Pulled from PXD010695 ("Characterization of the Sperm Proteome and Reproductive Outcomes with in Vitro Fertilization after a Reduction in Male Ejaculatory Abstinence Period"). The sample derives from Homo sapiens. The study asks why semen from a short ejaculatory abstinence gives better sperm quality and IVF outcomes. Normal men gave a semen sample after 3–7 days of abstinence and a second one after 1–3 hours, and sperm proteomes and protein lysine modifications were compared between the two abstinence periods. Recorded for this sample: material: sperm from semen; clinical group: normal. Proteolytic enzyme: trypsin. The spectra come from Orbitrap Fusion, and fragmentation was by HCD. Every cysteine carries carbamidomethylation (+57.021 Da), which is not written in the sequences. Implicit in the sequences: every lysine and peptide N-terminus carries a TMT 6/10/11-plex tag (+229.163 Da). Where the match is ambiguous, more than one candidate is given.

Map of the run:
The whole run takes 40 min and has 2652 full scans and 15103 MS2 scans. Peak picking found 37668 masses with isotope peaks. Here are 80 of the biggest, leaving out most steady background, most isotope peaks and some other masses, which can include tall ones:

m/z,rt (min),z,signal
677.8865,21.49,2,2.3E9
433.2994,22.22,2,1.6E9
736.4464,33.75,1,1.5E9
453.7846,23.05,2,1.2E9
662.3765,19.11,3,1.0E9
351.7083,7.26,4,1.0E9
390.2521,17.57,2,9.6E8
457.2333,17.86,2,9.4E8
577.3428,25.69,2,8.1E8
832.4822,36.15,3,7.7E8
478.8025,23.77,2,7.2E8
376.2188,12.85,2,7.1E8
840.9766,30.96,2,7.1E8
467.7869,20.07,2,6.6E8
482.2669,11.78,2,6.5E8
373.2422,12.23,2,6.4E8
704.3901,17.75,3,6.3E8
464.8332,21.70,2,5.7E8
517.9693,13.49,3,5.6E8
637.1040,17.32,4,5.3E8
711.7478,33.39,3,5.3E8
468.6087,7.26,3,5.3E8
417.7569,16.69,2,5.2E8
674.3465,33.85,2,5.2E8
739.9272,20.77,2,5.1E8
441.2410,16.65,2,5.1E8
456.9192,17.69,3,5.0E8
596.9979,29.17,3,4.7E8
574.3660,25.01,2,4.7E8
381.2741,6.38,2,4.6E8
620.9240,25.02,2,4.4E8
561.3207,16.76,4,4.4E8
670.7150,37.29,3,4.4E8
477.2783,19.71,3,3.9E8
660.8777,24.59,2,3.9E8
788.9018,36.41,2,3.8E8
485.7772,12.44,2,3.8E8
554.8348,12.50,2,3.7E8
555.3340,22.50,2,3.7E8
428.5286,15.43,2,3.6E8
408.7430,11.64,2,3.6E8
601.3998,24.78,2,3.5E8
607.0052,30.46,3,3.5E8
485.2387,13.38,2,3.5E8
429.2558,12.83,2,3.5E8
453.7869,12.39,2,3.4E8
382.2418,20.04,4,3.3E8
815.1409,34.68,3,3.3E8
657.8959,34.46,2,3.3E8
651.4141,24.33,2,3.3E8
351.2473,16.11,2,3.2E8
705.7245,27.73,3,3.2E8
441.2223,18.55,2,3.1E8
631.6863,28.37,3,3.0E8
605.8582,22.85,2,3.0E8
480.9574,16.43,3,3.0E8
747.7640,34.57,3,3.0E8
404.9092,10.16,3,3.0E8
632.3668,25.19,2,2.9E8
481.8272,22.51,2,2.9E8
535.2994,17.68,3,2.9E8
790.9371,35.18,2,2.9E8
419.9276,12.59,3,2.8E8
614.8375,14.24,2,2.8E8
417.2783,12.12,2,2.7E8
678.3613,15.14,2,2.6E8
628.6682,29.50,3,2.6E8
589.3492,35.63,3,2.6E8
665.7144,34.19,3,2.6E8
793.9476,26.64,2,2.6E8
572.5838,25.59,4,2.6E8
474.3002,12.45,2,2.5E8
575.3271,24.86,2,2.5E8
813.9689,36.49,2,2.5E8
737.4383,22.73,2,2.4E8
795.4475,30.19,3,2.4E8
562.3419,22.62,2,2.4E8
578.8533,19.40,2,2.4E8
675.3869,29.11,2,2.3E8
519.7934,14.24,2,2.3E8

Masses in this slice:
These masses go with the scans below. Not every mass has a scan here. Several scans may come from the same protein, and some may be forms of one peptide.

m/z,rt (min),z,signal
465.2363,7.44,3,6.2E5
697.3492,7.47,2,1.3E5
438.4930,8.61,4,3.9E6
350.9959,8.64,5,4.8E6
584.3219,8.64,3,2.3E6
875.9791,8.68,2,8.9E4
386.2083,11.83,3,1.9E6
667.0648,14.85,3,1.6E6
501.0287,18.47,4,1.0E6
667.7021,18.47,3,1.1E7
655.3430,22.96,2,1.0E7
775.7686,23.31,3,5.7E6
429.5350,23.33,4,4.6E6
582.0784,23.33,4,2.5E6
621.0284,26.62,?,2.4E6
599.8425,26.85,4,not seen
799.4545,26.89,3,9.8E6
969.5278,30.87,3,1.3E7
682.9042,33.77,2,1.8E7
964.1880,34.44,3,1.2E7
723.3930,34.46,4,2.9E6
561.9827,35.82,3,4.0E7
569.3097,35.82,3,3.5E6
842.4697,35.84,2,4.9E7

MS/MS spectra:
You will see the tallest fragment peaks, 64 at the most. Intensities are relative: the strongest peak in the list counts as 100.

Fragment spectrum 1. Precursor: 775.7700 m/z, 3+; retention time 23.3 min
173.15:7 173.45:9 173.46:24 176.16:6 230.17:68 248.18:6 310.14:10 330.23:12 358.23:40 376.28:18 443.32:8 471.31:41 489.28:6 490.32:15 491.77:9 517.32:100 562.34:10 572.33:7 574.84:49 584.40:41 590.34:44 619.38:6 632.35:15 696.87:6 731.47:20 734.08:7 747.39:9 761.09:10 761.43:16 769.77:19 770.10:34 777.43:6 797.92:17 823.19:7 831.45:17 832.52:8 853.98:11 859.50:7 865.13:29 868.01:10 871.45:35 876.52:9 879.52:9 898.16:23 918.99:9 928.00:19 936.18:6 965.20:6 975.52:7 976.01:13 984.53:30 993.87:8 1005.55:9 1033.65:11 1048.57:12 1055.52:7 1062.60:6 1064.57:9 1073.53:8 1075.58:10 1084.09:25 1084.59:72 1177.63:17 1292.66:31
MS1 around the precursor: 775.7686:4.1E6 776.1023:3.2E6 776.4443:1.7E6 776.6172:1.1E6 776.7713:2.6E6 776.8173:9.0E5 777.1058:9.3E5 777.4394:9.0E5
Interpreted peaks: y1 +K at 376.28, y2 +N at 490.32, y5 +GKE at 1033.65, y5^2 at 517.32, y6^2 +N[+0.9840] at 574.84, y7^2 +D at 632.35, y8^2 +E at 696.87, y9^2 +T at 747.39, y10^2 +T at 797.92, y11^2 +F at 871.45, y12^2 +I at 928.00, y13^2 +L at 984.53, b1 +Q at 358.23, b2 +L at 471.31, b3 +I at 584.40, b4 +F at 731.47, b5 +T at 832.52, b7 +TE at 1062.60, b8 +D at 1177.63, b9 +N[+0.9840] at 1292.66, b11^2 +GK at 853.98, b13^2 +EN at 975.52, y12-H2O^2 at 918.99, a1 at 330.23, a2 at 443.32, p-H2O^3 at 769.77, p-NH3^3 at 770.10, whole tag at 230.17
Putative peptide: QLIFTTEDN[+0.9840]GKENK
Assignment confidence: 99%

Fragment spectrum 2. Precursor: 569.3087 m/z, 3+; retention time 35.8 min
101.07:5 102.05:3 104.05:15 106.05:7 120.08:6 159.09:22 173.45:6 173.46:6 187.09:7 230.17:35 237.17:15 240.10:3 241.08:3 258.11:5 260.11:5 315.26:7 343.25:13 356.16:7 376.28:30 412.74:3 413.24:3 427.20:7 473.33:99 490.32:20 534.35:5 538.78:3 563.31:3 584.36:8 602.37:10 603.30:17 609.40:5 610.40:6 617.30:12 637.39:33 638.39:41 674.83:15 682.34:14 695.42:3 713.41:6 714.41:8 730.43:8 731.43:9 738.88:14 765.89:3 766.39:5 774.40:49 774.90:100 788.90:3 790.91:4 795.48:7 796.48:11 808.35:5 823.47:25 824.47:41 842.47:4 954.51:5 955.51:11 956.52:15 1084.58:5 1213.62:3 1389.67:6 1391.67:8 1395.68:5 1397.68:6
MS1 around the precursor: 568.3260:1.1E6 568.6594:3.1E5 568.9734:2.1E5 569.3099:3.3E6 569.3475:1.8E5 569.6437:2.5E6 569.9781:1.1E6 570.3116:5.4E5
Interpreted peaks: y1 +K at 376.28, y2 +P at 473.33, y2^2 at 237.17, y8^2 at 682.34, b1 +L at 343.25, b2 +F at 490.32, b3 +F at 637.39, b4 +W at 823.47, b5 +M at 954.51, a1 at 315.26, a3 at 609.40, a4 at 795.48, p-H2O^3 at 563.31, immonium Q at 101.07, immonium M at 104.05, immonium F at 120.08, immonium W at 159.09, whole tag at 230.17
Putative peptide: LFFWMQEPK + a sodium ion in place of a proton (+21.982 Da) (site open)
Assignment confidence: 90%

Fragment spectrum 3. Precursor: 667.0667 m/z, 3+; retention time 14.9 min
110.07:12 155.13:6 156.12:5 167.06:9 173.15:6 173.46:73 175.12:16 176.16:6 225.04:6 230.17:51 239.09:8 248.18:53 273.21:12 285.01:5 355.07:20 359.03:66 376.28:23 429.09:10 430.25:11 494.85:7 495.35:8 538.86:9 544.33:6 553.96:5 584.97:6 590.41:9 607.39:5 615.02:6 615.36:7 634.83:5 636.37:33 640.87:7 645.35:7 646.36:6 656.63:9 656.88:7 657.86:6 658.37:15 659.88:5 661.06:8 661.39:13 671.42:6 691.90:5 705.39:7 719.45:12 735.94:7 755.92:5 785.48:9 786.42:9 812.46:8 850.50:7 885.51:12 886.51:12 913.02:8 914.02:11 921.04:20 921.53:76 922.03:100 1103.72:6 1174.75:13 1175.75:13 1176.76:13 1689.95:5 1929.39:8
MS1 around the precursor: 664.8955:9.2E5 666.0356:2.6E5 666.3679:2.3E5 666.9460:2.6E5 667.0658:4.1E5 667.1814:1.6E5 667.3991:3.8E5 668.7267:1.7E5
Interpreted peaks: y1 +K at 376.28, y3 +TL at 590.41, y4 +E at 719.45, y5^2 +K at 538.86, y6^2 +H at 607.39, y7^2 +Q at 671.42, y8^2 +E at 735.94, y9^2 +V at 785.48, b2 +AE at 430.25, b4 +VE at 658.37, b5 +Q at 786.42, b7^2 +HK at 640.87, b8^2 +E at 705.39, b9^2 +T at 755.92, b10^2 +L at 812.46, a1 at 273.21, p-H2O^3 at 661.06, p-NH3^3 at 661.39, immonium H at 110.07, whole tag at 230.17
Putative peptide: AEVEQHKETLK
Assignment confidence: 99%

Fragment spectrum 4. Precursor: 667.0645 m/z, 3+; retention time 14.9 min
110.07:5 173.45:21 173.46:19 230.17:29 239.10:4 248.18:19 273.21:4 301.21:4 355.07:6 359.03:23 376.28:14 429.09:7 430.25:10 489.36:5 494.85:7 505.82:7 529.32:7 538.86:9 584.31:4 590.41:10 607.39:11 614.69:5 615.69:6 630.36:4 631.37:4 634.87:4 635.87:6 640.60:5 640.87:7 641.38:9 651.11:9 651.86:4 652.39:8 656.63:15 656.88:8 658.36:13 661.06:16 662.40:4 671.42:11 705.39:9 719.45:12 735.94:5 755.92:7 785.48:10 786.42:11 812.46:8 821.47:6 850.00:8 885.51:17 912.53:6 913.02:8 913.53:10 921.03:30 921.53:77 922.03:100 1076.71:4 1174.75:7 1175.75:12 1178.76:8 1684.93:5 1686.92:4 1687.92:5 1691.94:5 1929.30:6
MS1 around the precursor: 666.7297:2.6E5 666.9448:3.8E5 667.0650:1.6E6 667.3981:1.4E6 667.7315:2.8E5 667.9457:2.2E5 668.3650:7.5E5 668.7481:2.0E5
The same precursor as scan 3 and at about the same time. Shared peaks include scan 3's y1, y3, y4, y5^2, y6^2, y7^2, y8^2 and y9^2.
Interpreted peaks: y1 +K at 376.28, y2 +L at 489.36, y3 +T at 590.41, y4 +E at 719.45, y5 +K at 1076.71, y5^2 at 538.86, y6^2 +H at 607.39, y7^2 +Q at 671.42, y8^2 +E at 735.94, y9^2 +V at 785.48, y10^2 +E at 850.00, b1 +A at 301.21, b2 +E at 430.25, b3 +V at 529.32, b4 +E at 658.36, b5 +Q at 786.42, b7^2 +HK at 640.87, b8^2 +E at 705.39, b9^2 +T at 755.92, b10^2 +L at 812.46, a1 at 273.21, p-H2O^3 at 661.06, immonium H at 110.07, whole tag at 230.17
Putative peptide: AEVEQHKETLK
Assignment confidence: 99%

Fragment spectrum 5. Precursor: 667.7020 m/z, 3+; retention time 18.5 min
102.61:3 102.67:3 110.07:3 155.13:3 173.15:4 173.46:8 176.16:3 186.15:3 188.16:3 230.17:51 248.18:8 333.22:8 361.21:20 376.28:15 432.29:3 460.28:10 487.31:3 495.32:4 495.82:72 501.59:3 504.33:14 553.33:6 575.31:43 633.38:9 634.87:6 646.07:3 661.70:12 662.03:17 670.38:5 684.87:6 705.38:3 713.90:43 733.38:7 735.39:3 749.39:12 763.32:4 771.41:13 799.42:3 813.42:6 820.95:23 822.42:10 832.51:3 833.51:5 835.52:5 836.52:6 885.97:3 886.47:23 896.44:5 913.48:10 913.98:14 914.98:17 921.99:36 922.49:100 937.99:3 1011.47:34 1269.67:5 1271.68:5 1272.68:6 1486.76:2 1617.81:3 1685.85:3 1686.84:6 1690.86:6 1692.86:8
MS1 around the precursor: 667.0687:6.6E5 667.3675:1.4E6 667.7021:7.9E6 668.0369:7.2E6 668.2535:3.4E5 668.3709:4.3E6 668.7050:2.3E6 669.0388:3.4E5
Interpreted peaks: y1 +K at 376.28, y2 +Q at 504.33, y3 +E at 633.38, y4^2 +K at 495.82, y5^2 +D at 553.33, y6^2 +Y at 634.87, y7^2 +A at 670.38, y8^2 +S at 713.90, y9^2 +D at 771.41, y10^2 +V at 820.95, b1 +M at 361.21, b2 +V at 460.28, b3 +D at 575.31, b5 +SA at 733.38, b6 +Y at 896.44, b7 +D at 1011.47, b8^2 +K at 684.87, b9^2 +E at 749.39, b10^2 +Q at 813.42, y2-NH3 at 487.31, y8-NH3^2 at 705.38, a1 at 333.22, a2 at 432.29, p-H2O^3 at 661.70, whole tag at 230.17, p-H2O^3+i at 662.03
Putative peptide: MVDSAYDKEQK
Assignment confidence: 99%

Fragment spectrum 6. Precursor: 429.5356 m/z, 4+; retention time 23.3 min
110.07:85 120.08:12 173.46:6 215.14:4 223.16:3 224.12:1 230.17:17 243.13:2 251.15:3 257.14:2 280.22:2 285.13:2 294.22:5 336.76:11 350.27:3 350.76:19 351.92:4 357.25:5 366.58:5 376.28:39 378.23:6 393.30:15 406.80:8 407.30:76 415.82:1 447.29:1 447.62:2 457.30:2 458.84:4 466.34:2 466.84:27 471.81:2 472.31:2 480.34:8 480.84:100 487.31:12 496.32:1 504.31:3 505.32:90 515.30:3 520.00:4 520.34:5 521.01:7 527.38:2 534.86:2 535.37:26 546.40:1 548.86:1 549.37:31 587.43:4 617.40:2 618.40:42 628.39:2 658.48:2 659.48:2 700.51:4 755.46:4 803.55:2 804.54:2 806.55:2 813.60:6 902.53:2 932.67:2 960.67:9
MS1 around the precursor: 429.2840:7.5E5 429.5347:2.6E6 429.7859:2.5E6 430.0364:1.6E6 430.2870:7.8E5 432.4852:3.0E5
Interpreted peaks: y1 +K at 376.28, y2 +E at 505.32, y3 +L at 618.40, y4 +H at 755.46, y4^2 at 378.23, y5 +F at 902.53, b1 +K at 587.43, b1^2 at 294.22, b2 +I at 700.51, b2^2 at 350.76, b3 +I at 813.60, b3^2 at 407.30, b4 +F at 960.67, b4^2 at 480.84, b5^2 +H at 549.37, b5^3 at 366.58, b7^3 +LE at 447.29, y2-H2O at 487.31, a4 at 932.67, int LE-CO at 215.14, int HL-CO at 223.16, int LE at 243.13, int HL at 251.15, int FH-CO at 257.14, int FH at 285.13, immonium H at 110.07, immonium F at 120.08, whole tag at 230.17, b7^3+i at 447.62
Putative peptide: KIIFHLEK
Assignment confidence: 99%

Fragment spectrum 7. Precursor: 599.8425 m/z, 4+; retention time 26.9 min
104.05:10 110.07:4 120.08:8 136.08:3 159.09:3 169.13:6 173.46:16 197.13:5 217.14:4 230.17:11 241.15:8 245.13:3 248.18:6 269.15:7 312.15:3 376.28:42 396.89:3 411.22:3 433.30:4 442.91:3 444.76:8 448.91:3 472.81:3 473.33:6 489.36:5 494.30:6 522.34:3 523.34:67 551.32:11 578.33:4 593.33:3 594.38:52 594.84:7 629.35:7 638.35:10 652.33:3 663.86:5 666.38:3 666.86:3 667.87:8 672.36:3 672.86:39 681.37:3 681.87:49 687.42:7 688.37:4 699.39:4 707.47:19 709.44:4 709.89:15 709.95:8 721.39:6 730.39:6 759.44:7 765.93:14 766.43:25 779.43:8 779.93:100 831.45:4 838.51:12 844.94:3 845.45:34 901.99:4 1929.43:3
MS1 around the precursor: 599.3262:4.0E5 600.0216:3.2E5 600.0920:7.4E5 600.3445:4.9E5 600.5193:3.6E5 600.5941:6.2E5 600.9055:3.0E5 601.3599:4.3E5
Interpreted peaks: y1 +K at 376.28, y2 +F at 523.34, y3 +A at 594.38, y4 +L at 707.47, y5 +M at 838.51, b4^2 at 444.76, b5^2 +V at 494.30, b6^2 +N at 551.32, b7^2 +S at 594.84, b8^2 +S at 638.35, b9^2 +S at 681.87, b10^2 +P at 730.39, b11^2 +V at 779.93, b12^2 +M at 845.45, b13^2 +L at 901.99, b8-H2O^2 at 629.35, b9-H2O^2 at 672.86, b10-H2O^2 at 721.39, int PV-CO at 169.13, int PV at 197.13, int ML-CO at 217.14, int ML at 245.13, immonium M at 104.05, immonium F at 120.08, whole tag at 230.17
Putative peptide: EGKDVNSSSPVMLAFK
Assignment confidence: 99%

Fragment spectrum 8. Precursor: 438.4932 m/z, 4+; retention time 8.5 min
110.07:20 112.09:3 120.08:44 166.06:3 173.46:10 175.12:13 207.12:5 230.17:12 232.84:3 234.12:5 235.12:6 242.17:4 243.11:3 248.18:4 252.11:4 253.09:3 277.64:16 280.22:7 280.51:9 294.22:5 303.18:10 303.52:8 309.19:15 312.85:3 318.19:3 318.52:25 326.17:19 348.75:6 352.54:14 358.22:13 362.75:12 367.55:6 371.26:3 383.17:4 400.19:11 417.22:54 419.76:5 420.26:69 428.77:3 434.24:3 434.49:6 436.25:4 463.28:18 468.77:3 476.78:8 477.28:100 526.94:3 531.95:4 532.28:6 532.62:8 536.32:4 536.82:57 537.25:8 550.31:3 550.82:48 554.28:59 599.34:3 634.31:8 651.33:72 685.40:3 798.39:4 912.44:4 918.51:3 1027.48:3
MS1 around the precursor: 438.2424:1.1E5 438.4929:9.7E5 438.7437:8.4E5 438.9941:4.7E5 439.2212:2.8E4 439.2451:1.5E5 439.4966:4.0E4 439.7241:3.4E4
Interpreted peaks: y1 +R at 175.12, y2 +Q at 303.18, y3 +N at 417.22, y4 +H at 554.28, y4^2 at 277.64, y5 +P at 651.33, y5^2 at 326.17, y6 +F at 798.39, y7 +N at 912.44, y8 +D at 1027.48, b1^2 +K at 294.22, b2^2 +H at 362.75, b2^3 at 242.17, b3^2 +D at 420.26, b3^3 at 280.51, b4^2 +N at 477.28, b4^3 at 318.52, b5^2 +F at 550.82, b5^3 at 367.55, b6^2 +P at 599.34, y3-NH3 at 400.19, y4-NH3 at 537.25, y5-NH3 at 634.31, b4-NH3^2 at 468.77, p-NH3^4 at 434.24, int PH-CO at 207.12, int PH at 235.12, int NQ at 243.11, int HN at 252.11, int HD at 253.09, immonium H at 110.07, immonium R-NH3 at 112.09, immonium F at 120.08, whole tag at 230.17, p-NH3^4+i at 434.49
Putative peptide: KHDNFPHNQR
Assignment confidence: 99%

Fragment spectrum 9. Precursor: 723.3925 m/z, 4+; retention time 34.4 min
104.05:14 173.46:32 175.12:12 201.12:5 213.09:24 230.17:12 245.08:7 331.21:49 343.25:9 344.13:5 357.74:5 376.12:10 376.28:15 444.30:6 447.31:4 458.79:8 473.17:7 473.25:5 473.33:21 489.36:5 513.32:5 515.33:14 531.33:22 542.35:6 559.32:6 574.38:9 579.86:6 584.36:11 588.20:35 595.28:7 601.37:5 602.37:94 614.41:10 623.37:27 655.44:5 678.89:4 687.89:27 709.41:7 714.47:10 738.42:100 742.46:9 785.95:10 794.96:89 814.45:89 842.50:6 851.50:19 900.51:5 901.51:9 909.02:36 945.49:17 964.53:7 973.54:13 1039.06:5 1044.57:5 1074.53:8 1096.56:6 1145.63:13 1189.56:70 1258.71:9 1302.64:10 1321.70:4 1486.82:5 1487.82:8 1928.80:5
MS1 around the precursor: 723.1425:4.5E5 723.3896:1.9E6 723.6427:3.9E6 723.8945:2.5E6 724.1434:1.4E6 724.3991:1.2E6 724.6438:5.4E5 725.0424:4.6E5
Interpreted peaks: y1 +R at 175.12, y3 +GV at 331.21, y5 +LD at 559.32, y6^2 +K at 458.79, y7^2 +I at 515.33, y8^2 +E at 579.86, y9^2 +S at 623.37, y10^2 +E at 687.89, y11^2 +T at 738.42, y12^2 +L at 794.96, y13^2 +I at 851.50, y14^2 +D at 909.02, y15^2 +E at 973.54, y16^2 +M at 1039.06, y17^2 +D at 1096.56, b1 +I at 343.25, b2 +T at 444.30, b3 +S at 531.33, b4 +A at 602.37, b6 +PD at 814.45, b7 +M at 945.49, b8 +E at 1074.53, b9 +D at 1189.56, b10 +I at 1302.64, y10-H2O^2 at 678.89, y12-H2O^2 at 785.95, y13-H2O^2 at 842.50, y15-H2O^2 at 964.53, b3-H2O at 513.32, b4-H2O at 584.36, a4 at 574.38, int PD at 213.09, int ED at 245.08, int PDM at 344.13, int DME at 376.12, int PDME at 473.17, int PDMED at 588.20, immonium M at 104.05, whole tag at 230.17
Putative peptide: ITSAPDMEDILTESEIKLDGVR
Assignment confidence: 99%

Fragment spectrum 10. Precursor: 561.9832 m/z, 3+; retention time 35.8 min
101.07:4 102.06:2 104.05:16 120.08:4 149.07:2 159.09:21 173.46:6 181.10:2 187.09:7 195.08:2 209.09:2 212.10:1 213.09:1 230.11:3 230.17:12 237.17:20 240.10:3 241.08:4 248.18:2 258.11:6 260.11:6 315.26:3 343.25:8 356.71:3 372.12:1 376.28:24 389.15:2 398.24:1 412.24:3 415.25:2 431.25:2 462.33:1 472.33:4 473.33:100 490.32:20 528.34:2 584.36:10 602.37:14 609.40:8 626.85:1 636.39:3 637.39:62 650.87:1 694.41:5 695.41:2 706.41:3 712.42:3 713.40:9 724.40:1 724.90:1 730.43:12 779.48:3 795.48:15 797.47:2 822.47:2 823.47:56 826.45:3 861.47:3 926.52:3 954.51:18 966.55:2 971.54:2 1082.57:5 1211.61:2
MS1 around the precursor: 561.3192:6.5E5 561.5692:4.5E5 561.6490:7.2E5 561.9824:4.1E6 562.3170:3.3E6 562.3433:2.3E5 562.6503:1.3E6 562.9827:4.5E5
Relative to scan 2, this peptide measures about 21.98 Da lighter. Recurring here: that scan's b1, b2, b3, b4, b5, y1, y2 and y2^2.
Interpreted peaks: y1 +K at 376.28, y2 +P at 473.33, y2^2 at 237.17, y3 +E at 602.37, y4 +Q at 730.43, y5 +M at 861.47, b1 +L at 343.25, b2 +F at 490.32, b3 +F at 637.39, b4 +W at 823.47, b5 +M at 954.51, b6 +Q at 1082.57, b7 +E at 1211.61, y3-H2O at 584.36, y4-H2O at 712.42, y4-NH3 at 713.40, y4-H2O^2 at 356.71, a1 at 315.26, a2 at 462.33, a3 at 609.40, a4 at 795.48, a5 at 926.52, int QE-CO at 230.11, int QE-H2O at 240.10, int QE at 258.11, int MQ at 260.11, int MQE at 389.15, immonium Q at 101.07, immonium E at 102.06, immonium M at 104.05, immonium F at 120.08, immonium W at 159.09, whole tag at 230.17
Putative peptide: LFFWMQEPK
Assignment confidence: 99%

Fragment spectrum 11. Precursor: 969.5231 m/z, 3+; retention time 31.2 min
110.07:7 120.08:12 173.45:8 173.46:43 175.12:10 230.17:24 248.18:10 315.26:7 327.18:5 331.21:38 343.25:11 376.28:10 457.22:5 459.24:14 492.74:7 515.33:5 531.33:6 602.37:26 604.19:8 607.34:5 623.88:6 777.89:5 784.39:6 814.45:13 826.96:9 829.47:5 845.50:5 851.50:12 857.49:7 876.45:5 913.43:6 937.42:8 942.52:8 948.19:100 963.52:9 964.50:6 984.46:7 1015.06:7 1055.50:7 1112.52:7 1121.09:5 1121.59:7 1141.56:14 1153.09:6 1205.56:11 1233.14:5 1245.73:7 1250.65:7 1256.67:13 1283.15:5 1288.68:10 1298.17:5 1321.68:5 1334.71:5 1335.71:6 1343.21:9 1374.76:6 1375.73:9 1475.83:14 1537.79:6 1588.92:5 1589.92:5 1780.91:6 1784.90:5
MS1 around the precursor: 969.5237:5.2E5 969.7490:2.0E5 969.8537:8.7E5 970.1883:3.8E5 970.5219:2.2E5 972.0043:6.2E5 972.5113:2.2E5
Relative to scan 9, the neutral mass is about 16.01 Da heavier. The peaks in common include scan 9's b1, b3, b4, b6, y1, y3, y7^2 and y13^2. Shifted by that mass: that scan's b9 to 1205.56.
Interpreted peaks: y1 +R at 175.12, y3 +GV at 331.21, y7^2 at 515.33, y9 +SE at 1245.73, y10 +E at 1374.76, y11 +T at 1475.83, y12 +L at 1588.92, y13^2 +I at 851.50, y18^2 at 1153.09, b1 +I at 343.25, b3 +TS at 531.33, b4 +A at 602.37, b6 +PD at 814.45, b9 +M[+15.9949]ED at 1205.56, b19^2 at 1288.68, y18-CH4SO^2 at 1121.09, b9-CH4SO at 1141.56, a1 at 315.26, p-CH4SO^3 at 948.19, p-H2O^3 at 963.52, int PDM[+15.9949]ED at 604.19, whole tag at 230.17, y18-CH4SO^2+i at 1121.59, y12+i at 1589.92
Putative peptide: ITSAPDM[+15.9949]EDILTESEIKLDGVR
Assignment confidence: 99%

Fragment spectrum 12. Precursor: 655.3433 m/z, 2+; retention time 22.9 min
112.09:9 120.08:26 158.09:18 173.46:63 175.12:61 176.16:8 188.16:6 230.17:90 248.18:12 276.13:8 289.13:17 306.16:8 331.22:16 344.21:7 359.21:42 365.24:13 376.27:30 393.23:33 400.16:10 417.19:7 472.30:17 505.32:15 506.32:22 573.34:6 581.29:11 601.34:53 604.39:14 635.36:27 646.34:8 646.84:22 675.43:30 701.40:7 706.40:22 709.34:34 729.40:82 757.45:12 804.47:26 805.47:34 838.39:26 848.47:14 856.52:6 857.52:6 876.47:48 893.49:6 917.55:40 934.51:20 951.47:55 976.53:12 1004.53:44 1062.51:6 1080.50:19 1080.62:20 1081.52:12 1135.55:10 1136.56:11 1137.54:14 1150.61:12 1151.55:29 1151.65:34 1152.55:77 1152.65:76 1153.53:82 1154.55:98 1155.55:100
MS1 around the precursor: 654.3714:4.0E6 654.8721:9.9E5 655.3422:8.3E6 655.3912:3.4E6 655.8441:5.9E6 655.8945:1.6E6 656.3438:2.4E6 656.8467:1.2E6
Interpreted peaks: y1 +R at 175.12, y2 +M at 306.16, y4 +FQ at 581.29, y5 +Q at 709.34, y6 +E at 838.39, y7 +L at 951.47, b1 +E at 359.21, b2 +L at 472.30, b3 +E at 601.34, b4 +Q at 729.40, b5 +F at 876.47, b6 +Q at 1004.53, y1-NH3 at 158.09, y2-NH3 at 289.13, y3-NH3 at 417.19, a1 at 331.22, a3 at 573.34, a4 at 701.40, a5 at 848.47, a6 at 976.53, p-H2O^2 at 646.34, immonium R-NH3 at 112.09, immonium F at 120.08, whole tag at 230.17
Putative peptide: ELEQFQMR
Assignment confidence: 99%

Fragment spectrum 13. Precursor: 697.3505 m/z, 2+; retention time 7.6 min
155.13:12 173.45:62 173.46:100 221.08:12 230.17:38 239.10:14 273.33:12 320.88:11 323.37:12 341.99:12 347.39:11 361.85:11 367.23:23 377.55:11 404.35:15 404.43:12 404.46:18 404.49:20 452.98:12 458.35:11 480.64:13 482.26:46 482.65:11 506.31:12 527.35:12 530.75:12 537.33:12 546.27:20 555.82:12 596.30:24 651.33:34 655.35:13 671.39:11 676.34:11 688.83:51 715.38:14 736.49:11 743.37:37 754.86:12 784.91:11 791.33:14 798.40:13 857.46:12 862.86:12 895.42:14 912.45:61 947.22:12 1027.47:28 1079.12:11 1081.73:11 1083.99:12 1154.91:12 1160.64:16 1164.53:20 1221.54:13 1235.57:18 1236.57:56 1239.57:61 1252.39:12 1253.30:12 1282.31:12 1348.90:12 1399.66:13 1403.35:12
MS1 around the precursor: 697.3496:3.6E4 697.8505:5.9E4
Against scan 8, this peptide measures about 357.26 Da lighter. Shared peaks include that scan's y5, y6, y7 and y8.
Interpreted peaks: y5 at 651.33, y6 +F at 798.40, y7 +N at 912.45, y8 +D at 1027.47, b1 +H at 367.23, b2 +D at 482.26, b3 +N at 596.30, b4 +F at 743.37, b7^2 +PHN at 546.27, y7-NH3 at 895.42, a4 at 715.38, p-NH3^2 at 688.83, whole tag at 230.17
Putative peptide: HDNFPHNQR
Assignment confidence: 98%

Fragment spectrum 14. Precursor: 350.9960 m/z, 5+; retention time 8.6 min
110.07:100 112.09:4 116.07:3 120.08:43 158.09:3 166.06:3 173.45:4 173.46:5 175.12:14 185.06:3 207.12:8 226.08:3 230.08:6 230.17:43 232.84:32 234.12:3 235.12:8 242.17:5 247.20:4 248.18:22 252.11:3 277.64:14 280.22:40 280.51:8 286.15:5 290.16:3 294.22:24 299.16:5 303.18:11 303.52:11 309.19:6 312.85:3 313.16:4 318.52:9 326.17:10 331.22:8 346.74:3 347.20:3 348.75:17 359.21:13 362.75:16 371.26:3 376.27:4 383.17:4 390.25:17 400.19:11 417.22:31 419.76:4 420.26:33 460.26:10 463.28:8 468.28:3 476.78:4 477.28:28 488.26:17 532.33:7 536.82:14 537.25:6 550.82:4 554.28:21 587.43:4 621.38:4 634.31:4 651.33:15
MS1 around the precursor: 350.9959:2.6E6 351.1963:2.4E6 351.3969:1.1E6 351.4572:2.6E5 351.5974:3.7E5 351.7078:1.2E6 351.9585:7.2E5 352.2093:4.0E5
The same neutral mass as scan 8, in a different charge state and at about the same time. The peaks in common include that scan's b5^2, y1, y2, y3, y4, y4^2, y5 and y5^2.
Interpreted peaks: y1 +R at 175.12, y2 +Q at 303.18, y3 +N at 417.22, y4 +H at 554.28, y4^2 at 277.64, y5 +P at 651.33, y5^2 at 326.17, b1 +K at 587.43, b1^2 at 294.22, b2^2 +H at 362.75, b2^3 at 242.17, b3^2 +D at 420.26, b3^3 at 280.51, b4^2 +N at 477.28, b4^3 at 318.52, b5^2 +F at 550.82, y1-NH3 at 158.09, y2-NH3 at 286.15, y3-NH3 at 400.19, y4-NH3 at 537.25, y5-NH3 at 634.31, b4-H2O^2 at 468.28, int PH-CO at 207.12, int DN at 230.08, int PH at 235.12, int HN at 252.11, immonium H at 110.07, immonium R-NH3 at 112.09, immonium F at 120.08, whole tag at 230.17
Putative peptide: KHDNFPHNQR
Assignment confidence: 99%

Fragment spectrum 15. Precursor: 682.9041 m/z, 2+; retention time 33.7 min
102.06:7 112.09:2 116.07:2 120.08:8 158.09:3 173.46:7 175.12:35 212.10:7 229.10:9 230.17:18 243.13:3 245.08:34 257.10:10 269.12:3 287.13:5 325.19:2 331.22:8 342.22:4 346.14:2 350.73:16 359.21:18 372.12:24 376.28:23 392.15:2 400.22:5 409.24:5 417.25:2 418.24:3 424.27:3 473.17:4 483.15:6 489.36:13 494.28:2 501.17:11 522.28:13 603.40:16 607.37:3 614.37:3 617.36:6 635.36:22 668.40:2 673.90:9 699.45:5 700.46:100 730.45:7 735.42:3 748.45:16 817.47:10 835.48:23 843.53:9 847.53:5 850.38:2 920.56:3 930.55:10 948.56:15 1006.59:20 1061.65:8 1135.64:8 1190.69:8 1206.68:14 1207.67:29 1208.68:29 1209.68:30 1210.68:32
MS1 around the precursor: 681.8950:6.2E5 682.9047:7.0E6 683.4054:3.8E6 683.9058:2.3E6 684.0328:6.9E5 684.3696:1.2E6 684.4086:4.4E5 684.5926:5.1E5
Interpreted peaks: y1 +R at 175.12, y3 +LE at 417.25, y5 +SL at 617.36, y6 +I at 730.45, y7 +L at 843.53, y8 +Y at 1006.59, b1 +E at 359.21, b2 +Y at 522.28, b3 +L at 635.36, b4 +I at 748.45, b5 +S at 835.48, b6 +L at 948.56, b7 +L at 1061.65, b8 +E at 1190.69, y1-NH3 at 158.09, y2-NH3 at 287.13, y3-NH3 at 400.22, b5-H2O at 817.47, b6-H2O at 930.55, a1 at 331.22, a2 at 494.28, a3 at 607.37, a6 at 920.56, p-H2O^2 at 673.90, immonium E at 102.06, immonium R-NH3 at 112.09, whole tag at 230.17
Putative peptide: EYLISLLER
Assignment confidence: 99%

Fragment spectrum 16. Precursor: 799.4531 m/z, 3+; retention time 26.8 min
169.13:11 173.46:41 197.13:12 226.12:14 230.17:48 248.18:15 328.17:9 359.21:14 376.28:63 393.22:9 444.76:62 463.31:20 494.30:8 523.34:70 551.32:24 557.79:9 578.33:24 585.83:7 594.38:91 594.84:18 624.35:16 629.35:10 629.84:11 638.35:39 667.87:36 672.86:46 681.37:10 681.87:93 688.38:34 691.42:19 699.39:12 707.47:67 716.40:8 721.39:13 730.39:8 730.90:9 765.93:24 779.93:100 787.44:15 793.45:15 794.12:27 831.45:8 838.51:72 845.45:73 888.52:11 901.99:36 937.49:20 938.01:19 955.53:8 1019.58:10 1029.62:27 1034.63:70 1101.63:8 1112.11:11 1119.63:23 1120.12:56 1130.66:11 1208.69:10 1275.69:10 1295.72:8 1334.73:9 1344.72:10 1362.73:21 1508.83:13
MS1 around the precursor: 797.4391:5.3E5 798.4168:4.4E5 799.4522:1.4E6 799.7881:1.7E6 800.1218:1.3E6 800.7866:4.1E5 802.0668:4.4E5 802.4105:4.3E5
The same neutral mass as scan 7, at another charge and at about the same time. The peaks in common include that scan's b11^2, b12^2, b13^2, y1, y2, y3, y4 and y5.
Interpreted peaks: y1 +K at 376.28, y2 +F at 523.34, y3 +A at 594.38, y4 +L at 707.47, y5 +M at 838.51, y7 +PV at 1034.63, y9 +SS at 1208.69, y10 +S at 1295.72, y12 +VN at 1508.83, y15^2 +GKD at 1019.58, b1 +E at 359.21, b4 +GKD at 888.52, b4^2 at 444.76, b5^2 +V at 494.30, b6 +N at 1101.63, b6^2 at 551.32, b7^2 +S at 594.84, b8 +S at 1275.69, b8^2 at 638.35, b9 +S at 1362.73, b9^2 at 681.87, b10^2 +P at 730.39, b11^2 +V at 779.93, b12^2 +M at 845.45, b13^2 +L at 901.99, b7-H2O^2 at 585.83, b8-H2O^2 at 629.35, b8-NH3^2 at 629.84, b9-H2O at 1344.72, b9-H2O^2 at 672.86, b10-H2O^2 at 721.39, a9 at 1334.73, p-H2O^3 at 793.45, int PV-CO at 169.13, int PV at 197.13, int PVM at 328.17, whole tag at 230.17, b10^2+i at 730.90
Putative peptide: EGKDVNSSSPVMLAFK
Assignment confidence: 99%

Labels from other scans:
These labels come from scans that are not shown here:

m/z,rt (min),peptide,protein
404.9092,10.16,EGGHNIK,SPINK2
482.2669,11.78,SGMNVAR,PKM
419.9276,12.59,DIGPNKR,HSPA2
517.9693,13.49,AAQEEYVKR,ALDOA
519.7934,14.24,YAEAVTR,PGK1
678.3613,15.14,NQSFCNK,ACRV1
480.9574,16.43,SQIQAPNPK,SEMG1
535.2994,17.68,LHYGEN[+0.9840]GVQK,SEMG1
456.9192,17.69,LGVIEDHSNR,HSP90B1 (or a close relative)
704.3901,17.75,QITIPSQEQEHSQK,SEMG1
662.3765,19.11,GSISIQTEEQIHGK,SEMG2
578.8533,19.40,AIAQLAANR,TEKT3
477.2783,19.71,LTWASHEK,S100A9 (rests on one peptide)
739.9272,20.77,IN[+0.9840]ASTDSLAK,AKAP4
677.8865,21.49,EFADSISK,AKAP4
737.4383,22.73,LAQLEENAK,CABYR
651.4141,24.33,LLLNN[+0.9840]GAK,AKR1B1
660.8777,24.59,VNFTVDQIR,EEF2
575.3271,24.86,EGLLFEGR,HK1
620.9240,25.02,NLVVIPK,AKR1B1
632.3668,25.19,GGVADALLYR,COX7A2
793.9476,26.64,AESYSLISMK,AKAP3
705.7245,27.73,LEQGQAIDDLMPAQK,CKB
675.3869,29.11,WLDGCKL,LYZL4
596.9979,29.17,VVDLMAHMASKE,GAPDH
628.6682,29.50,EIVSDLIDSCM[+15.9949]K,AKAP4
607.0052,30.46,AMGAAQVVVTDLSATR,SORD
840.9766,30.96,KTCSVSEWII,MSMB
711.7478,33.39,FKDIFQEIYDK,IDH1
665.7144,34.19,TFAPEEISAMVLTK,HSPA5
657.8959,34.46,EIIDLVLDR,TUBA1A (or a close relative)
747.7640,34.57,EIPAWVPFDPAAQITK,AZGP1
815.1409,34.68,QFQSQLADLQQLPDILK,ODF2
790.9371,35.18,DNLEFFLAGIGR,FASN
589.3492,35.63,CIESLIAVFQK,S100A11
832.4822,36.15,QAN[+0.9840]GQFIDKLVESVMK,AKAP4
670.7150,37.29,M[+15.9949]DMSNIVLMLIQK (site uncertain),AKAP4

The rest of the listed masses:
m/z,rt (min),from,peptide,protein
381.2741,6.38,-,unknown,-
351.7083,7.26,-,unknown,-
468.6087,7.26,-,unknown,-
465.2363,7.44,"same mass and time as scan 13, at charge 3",HDNFPHNQR,TSNAX
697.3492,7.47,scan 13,HDNFPHNQR,TSNAX
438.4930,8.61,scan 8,KHDNFPHNQR,TSNAX
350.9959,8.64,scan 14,KHDNFPHNQR,TSNAX
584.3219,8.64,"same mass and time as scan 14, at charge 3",KHDNFPHNQR,TSNAX
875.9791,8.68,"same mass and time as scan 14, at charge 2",KHDNFPHNQR,TSNAX
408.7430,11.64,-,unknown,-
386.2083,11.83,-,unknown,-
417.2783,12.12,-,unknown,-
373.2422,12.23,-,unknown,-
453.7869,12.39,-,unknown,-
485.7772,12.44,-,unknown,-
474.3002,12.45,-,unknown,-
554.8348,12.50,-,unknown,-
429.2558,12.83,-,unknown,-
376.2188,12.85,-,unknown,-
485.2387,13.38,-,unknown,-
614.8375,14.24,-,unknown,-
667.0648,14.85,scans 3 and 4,AEVEQHKETLK,CFAP58
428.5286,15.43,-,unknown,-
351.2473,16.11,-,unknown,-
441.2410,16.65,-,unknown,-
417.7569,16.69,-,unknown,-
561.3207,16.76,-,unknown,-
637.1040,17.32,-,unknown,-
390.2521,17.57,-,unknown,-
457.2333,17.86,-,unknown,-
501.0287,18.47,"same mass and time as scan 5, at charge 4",MVDSAYDKEQK,CFAP58
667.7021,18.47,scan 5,MVDSAYDKEQK,CFAP58
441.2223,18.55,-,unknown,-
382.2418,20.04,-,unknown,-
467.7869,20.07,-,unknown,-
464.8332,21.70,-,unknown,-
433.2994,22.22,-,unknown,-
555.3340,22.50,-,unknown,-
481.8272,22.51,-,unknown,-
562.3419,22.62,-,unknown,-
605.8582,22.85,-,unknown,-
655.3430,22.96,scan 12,ELEQFQMR,CFAP58
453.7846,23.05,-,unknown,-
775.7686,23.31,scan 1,QLIFTTEDN[+0.9840]GKENK,TSNAX
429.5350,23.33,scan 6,KIIFHLEK,CFAP58
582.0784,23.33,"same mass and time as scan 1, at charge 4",QLIFTTEDN[+0.9840]GKENK,TSNAX
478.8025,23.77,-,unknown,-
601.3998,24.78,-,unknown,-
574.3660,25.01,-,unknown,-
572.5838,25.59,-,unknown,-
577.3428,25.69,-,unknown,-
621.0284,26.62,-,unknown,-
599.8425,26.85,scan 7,EGKDVNSSSPVMLAFK,TSNAX
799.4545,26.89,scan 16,EGKDVNSSSPVMLAFK,TSNAX
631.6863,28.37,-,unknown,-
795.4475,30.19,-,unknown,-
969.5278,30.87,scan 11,ITSAPDM[+15.9949]EDILTESEIKLDGVR,TSNAX
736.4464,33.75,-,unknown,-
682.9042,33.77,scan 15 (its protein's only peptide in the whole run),EYLISLLER,EFCAB10 (rests on one peptide)
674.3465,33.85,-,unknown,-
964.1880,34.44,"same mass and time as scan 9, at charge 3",ITSAPDMEDILTESEIKLDGVR,TSNAX
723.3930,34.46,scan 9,ITSAPDMEDILTESEIKLDGVR,TSNAX
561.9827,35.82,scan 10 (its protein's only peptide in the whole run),LFFWMQEPK,ADRM1 (rests on one peptide)
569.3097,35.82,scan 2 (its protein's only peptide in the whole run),"LFFWMQEPK and a sodium ion in place of a proton (+21.982 Da), position not fixed by the fragments",ADRM1 (rests on one peptide)
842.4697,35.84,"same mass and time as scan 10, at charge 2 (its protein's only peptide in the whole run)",LFFWMQEPK,ADRM1 (rests on one peptide)
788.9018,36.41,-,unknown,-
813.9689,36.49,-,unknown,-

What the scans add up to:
- Scans 1, 7, 8, 9, 11, 13, 14 and 16: 5 peptides of Translin-associated protein X (TSNAX, Q99598). These scans cover residues 14-23, 25-40, 77-98 and 151-164 of its 290 residues.
- Scans 3, 4, 5, 6 and 12: 4 peptides of Cilia- and flagella-associated protein 58 (CFAP58, Q5T655). These scans cover residues 105-115, 273-280, 345-355 and 433-440 of its 872 residues.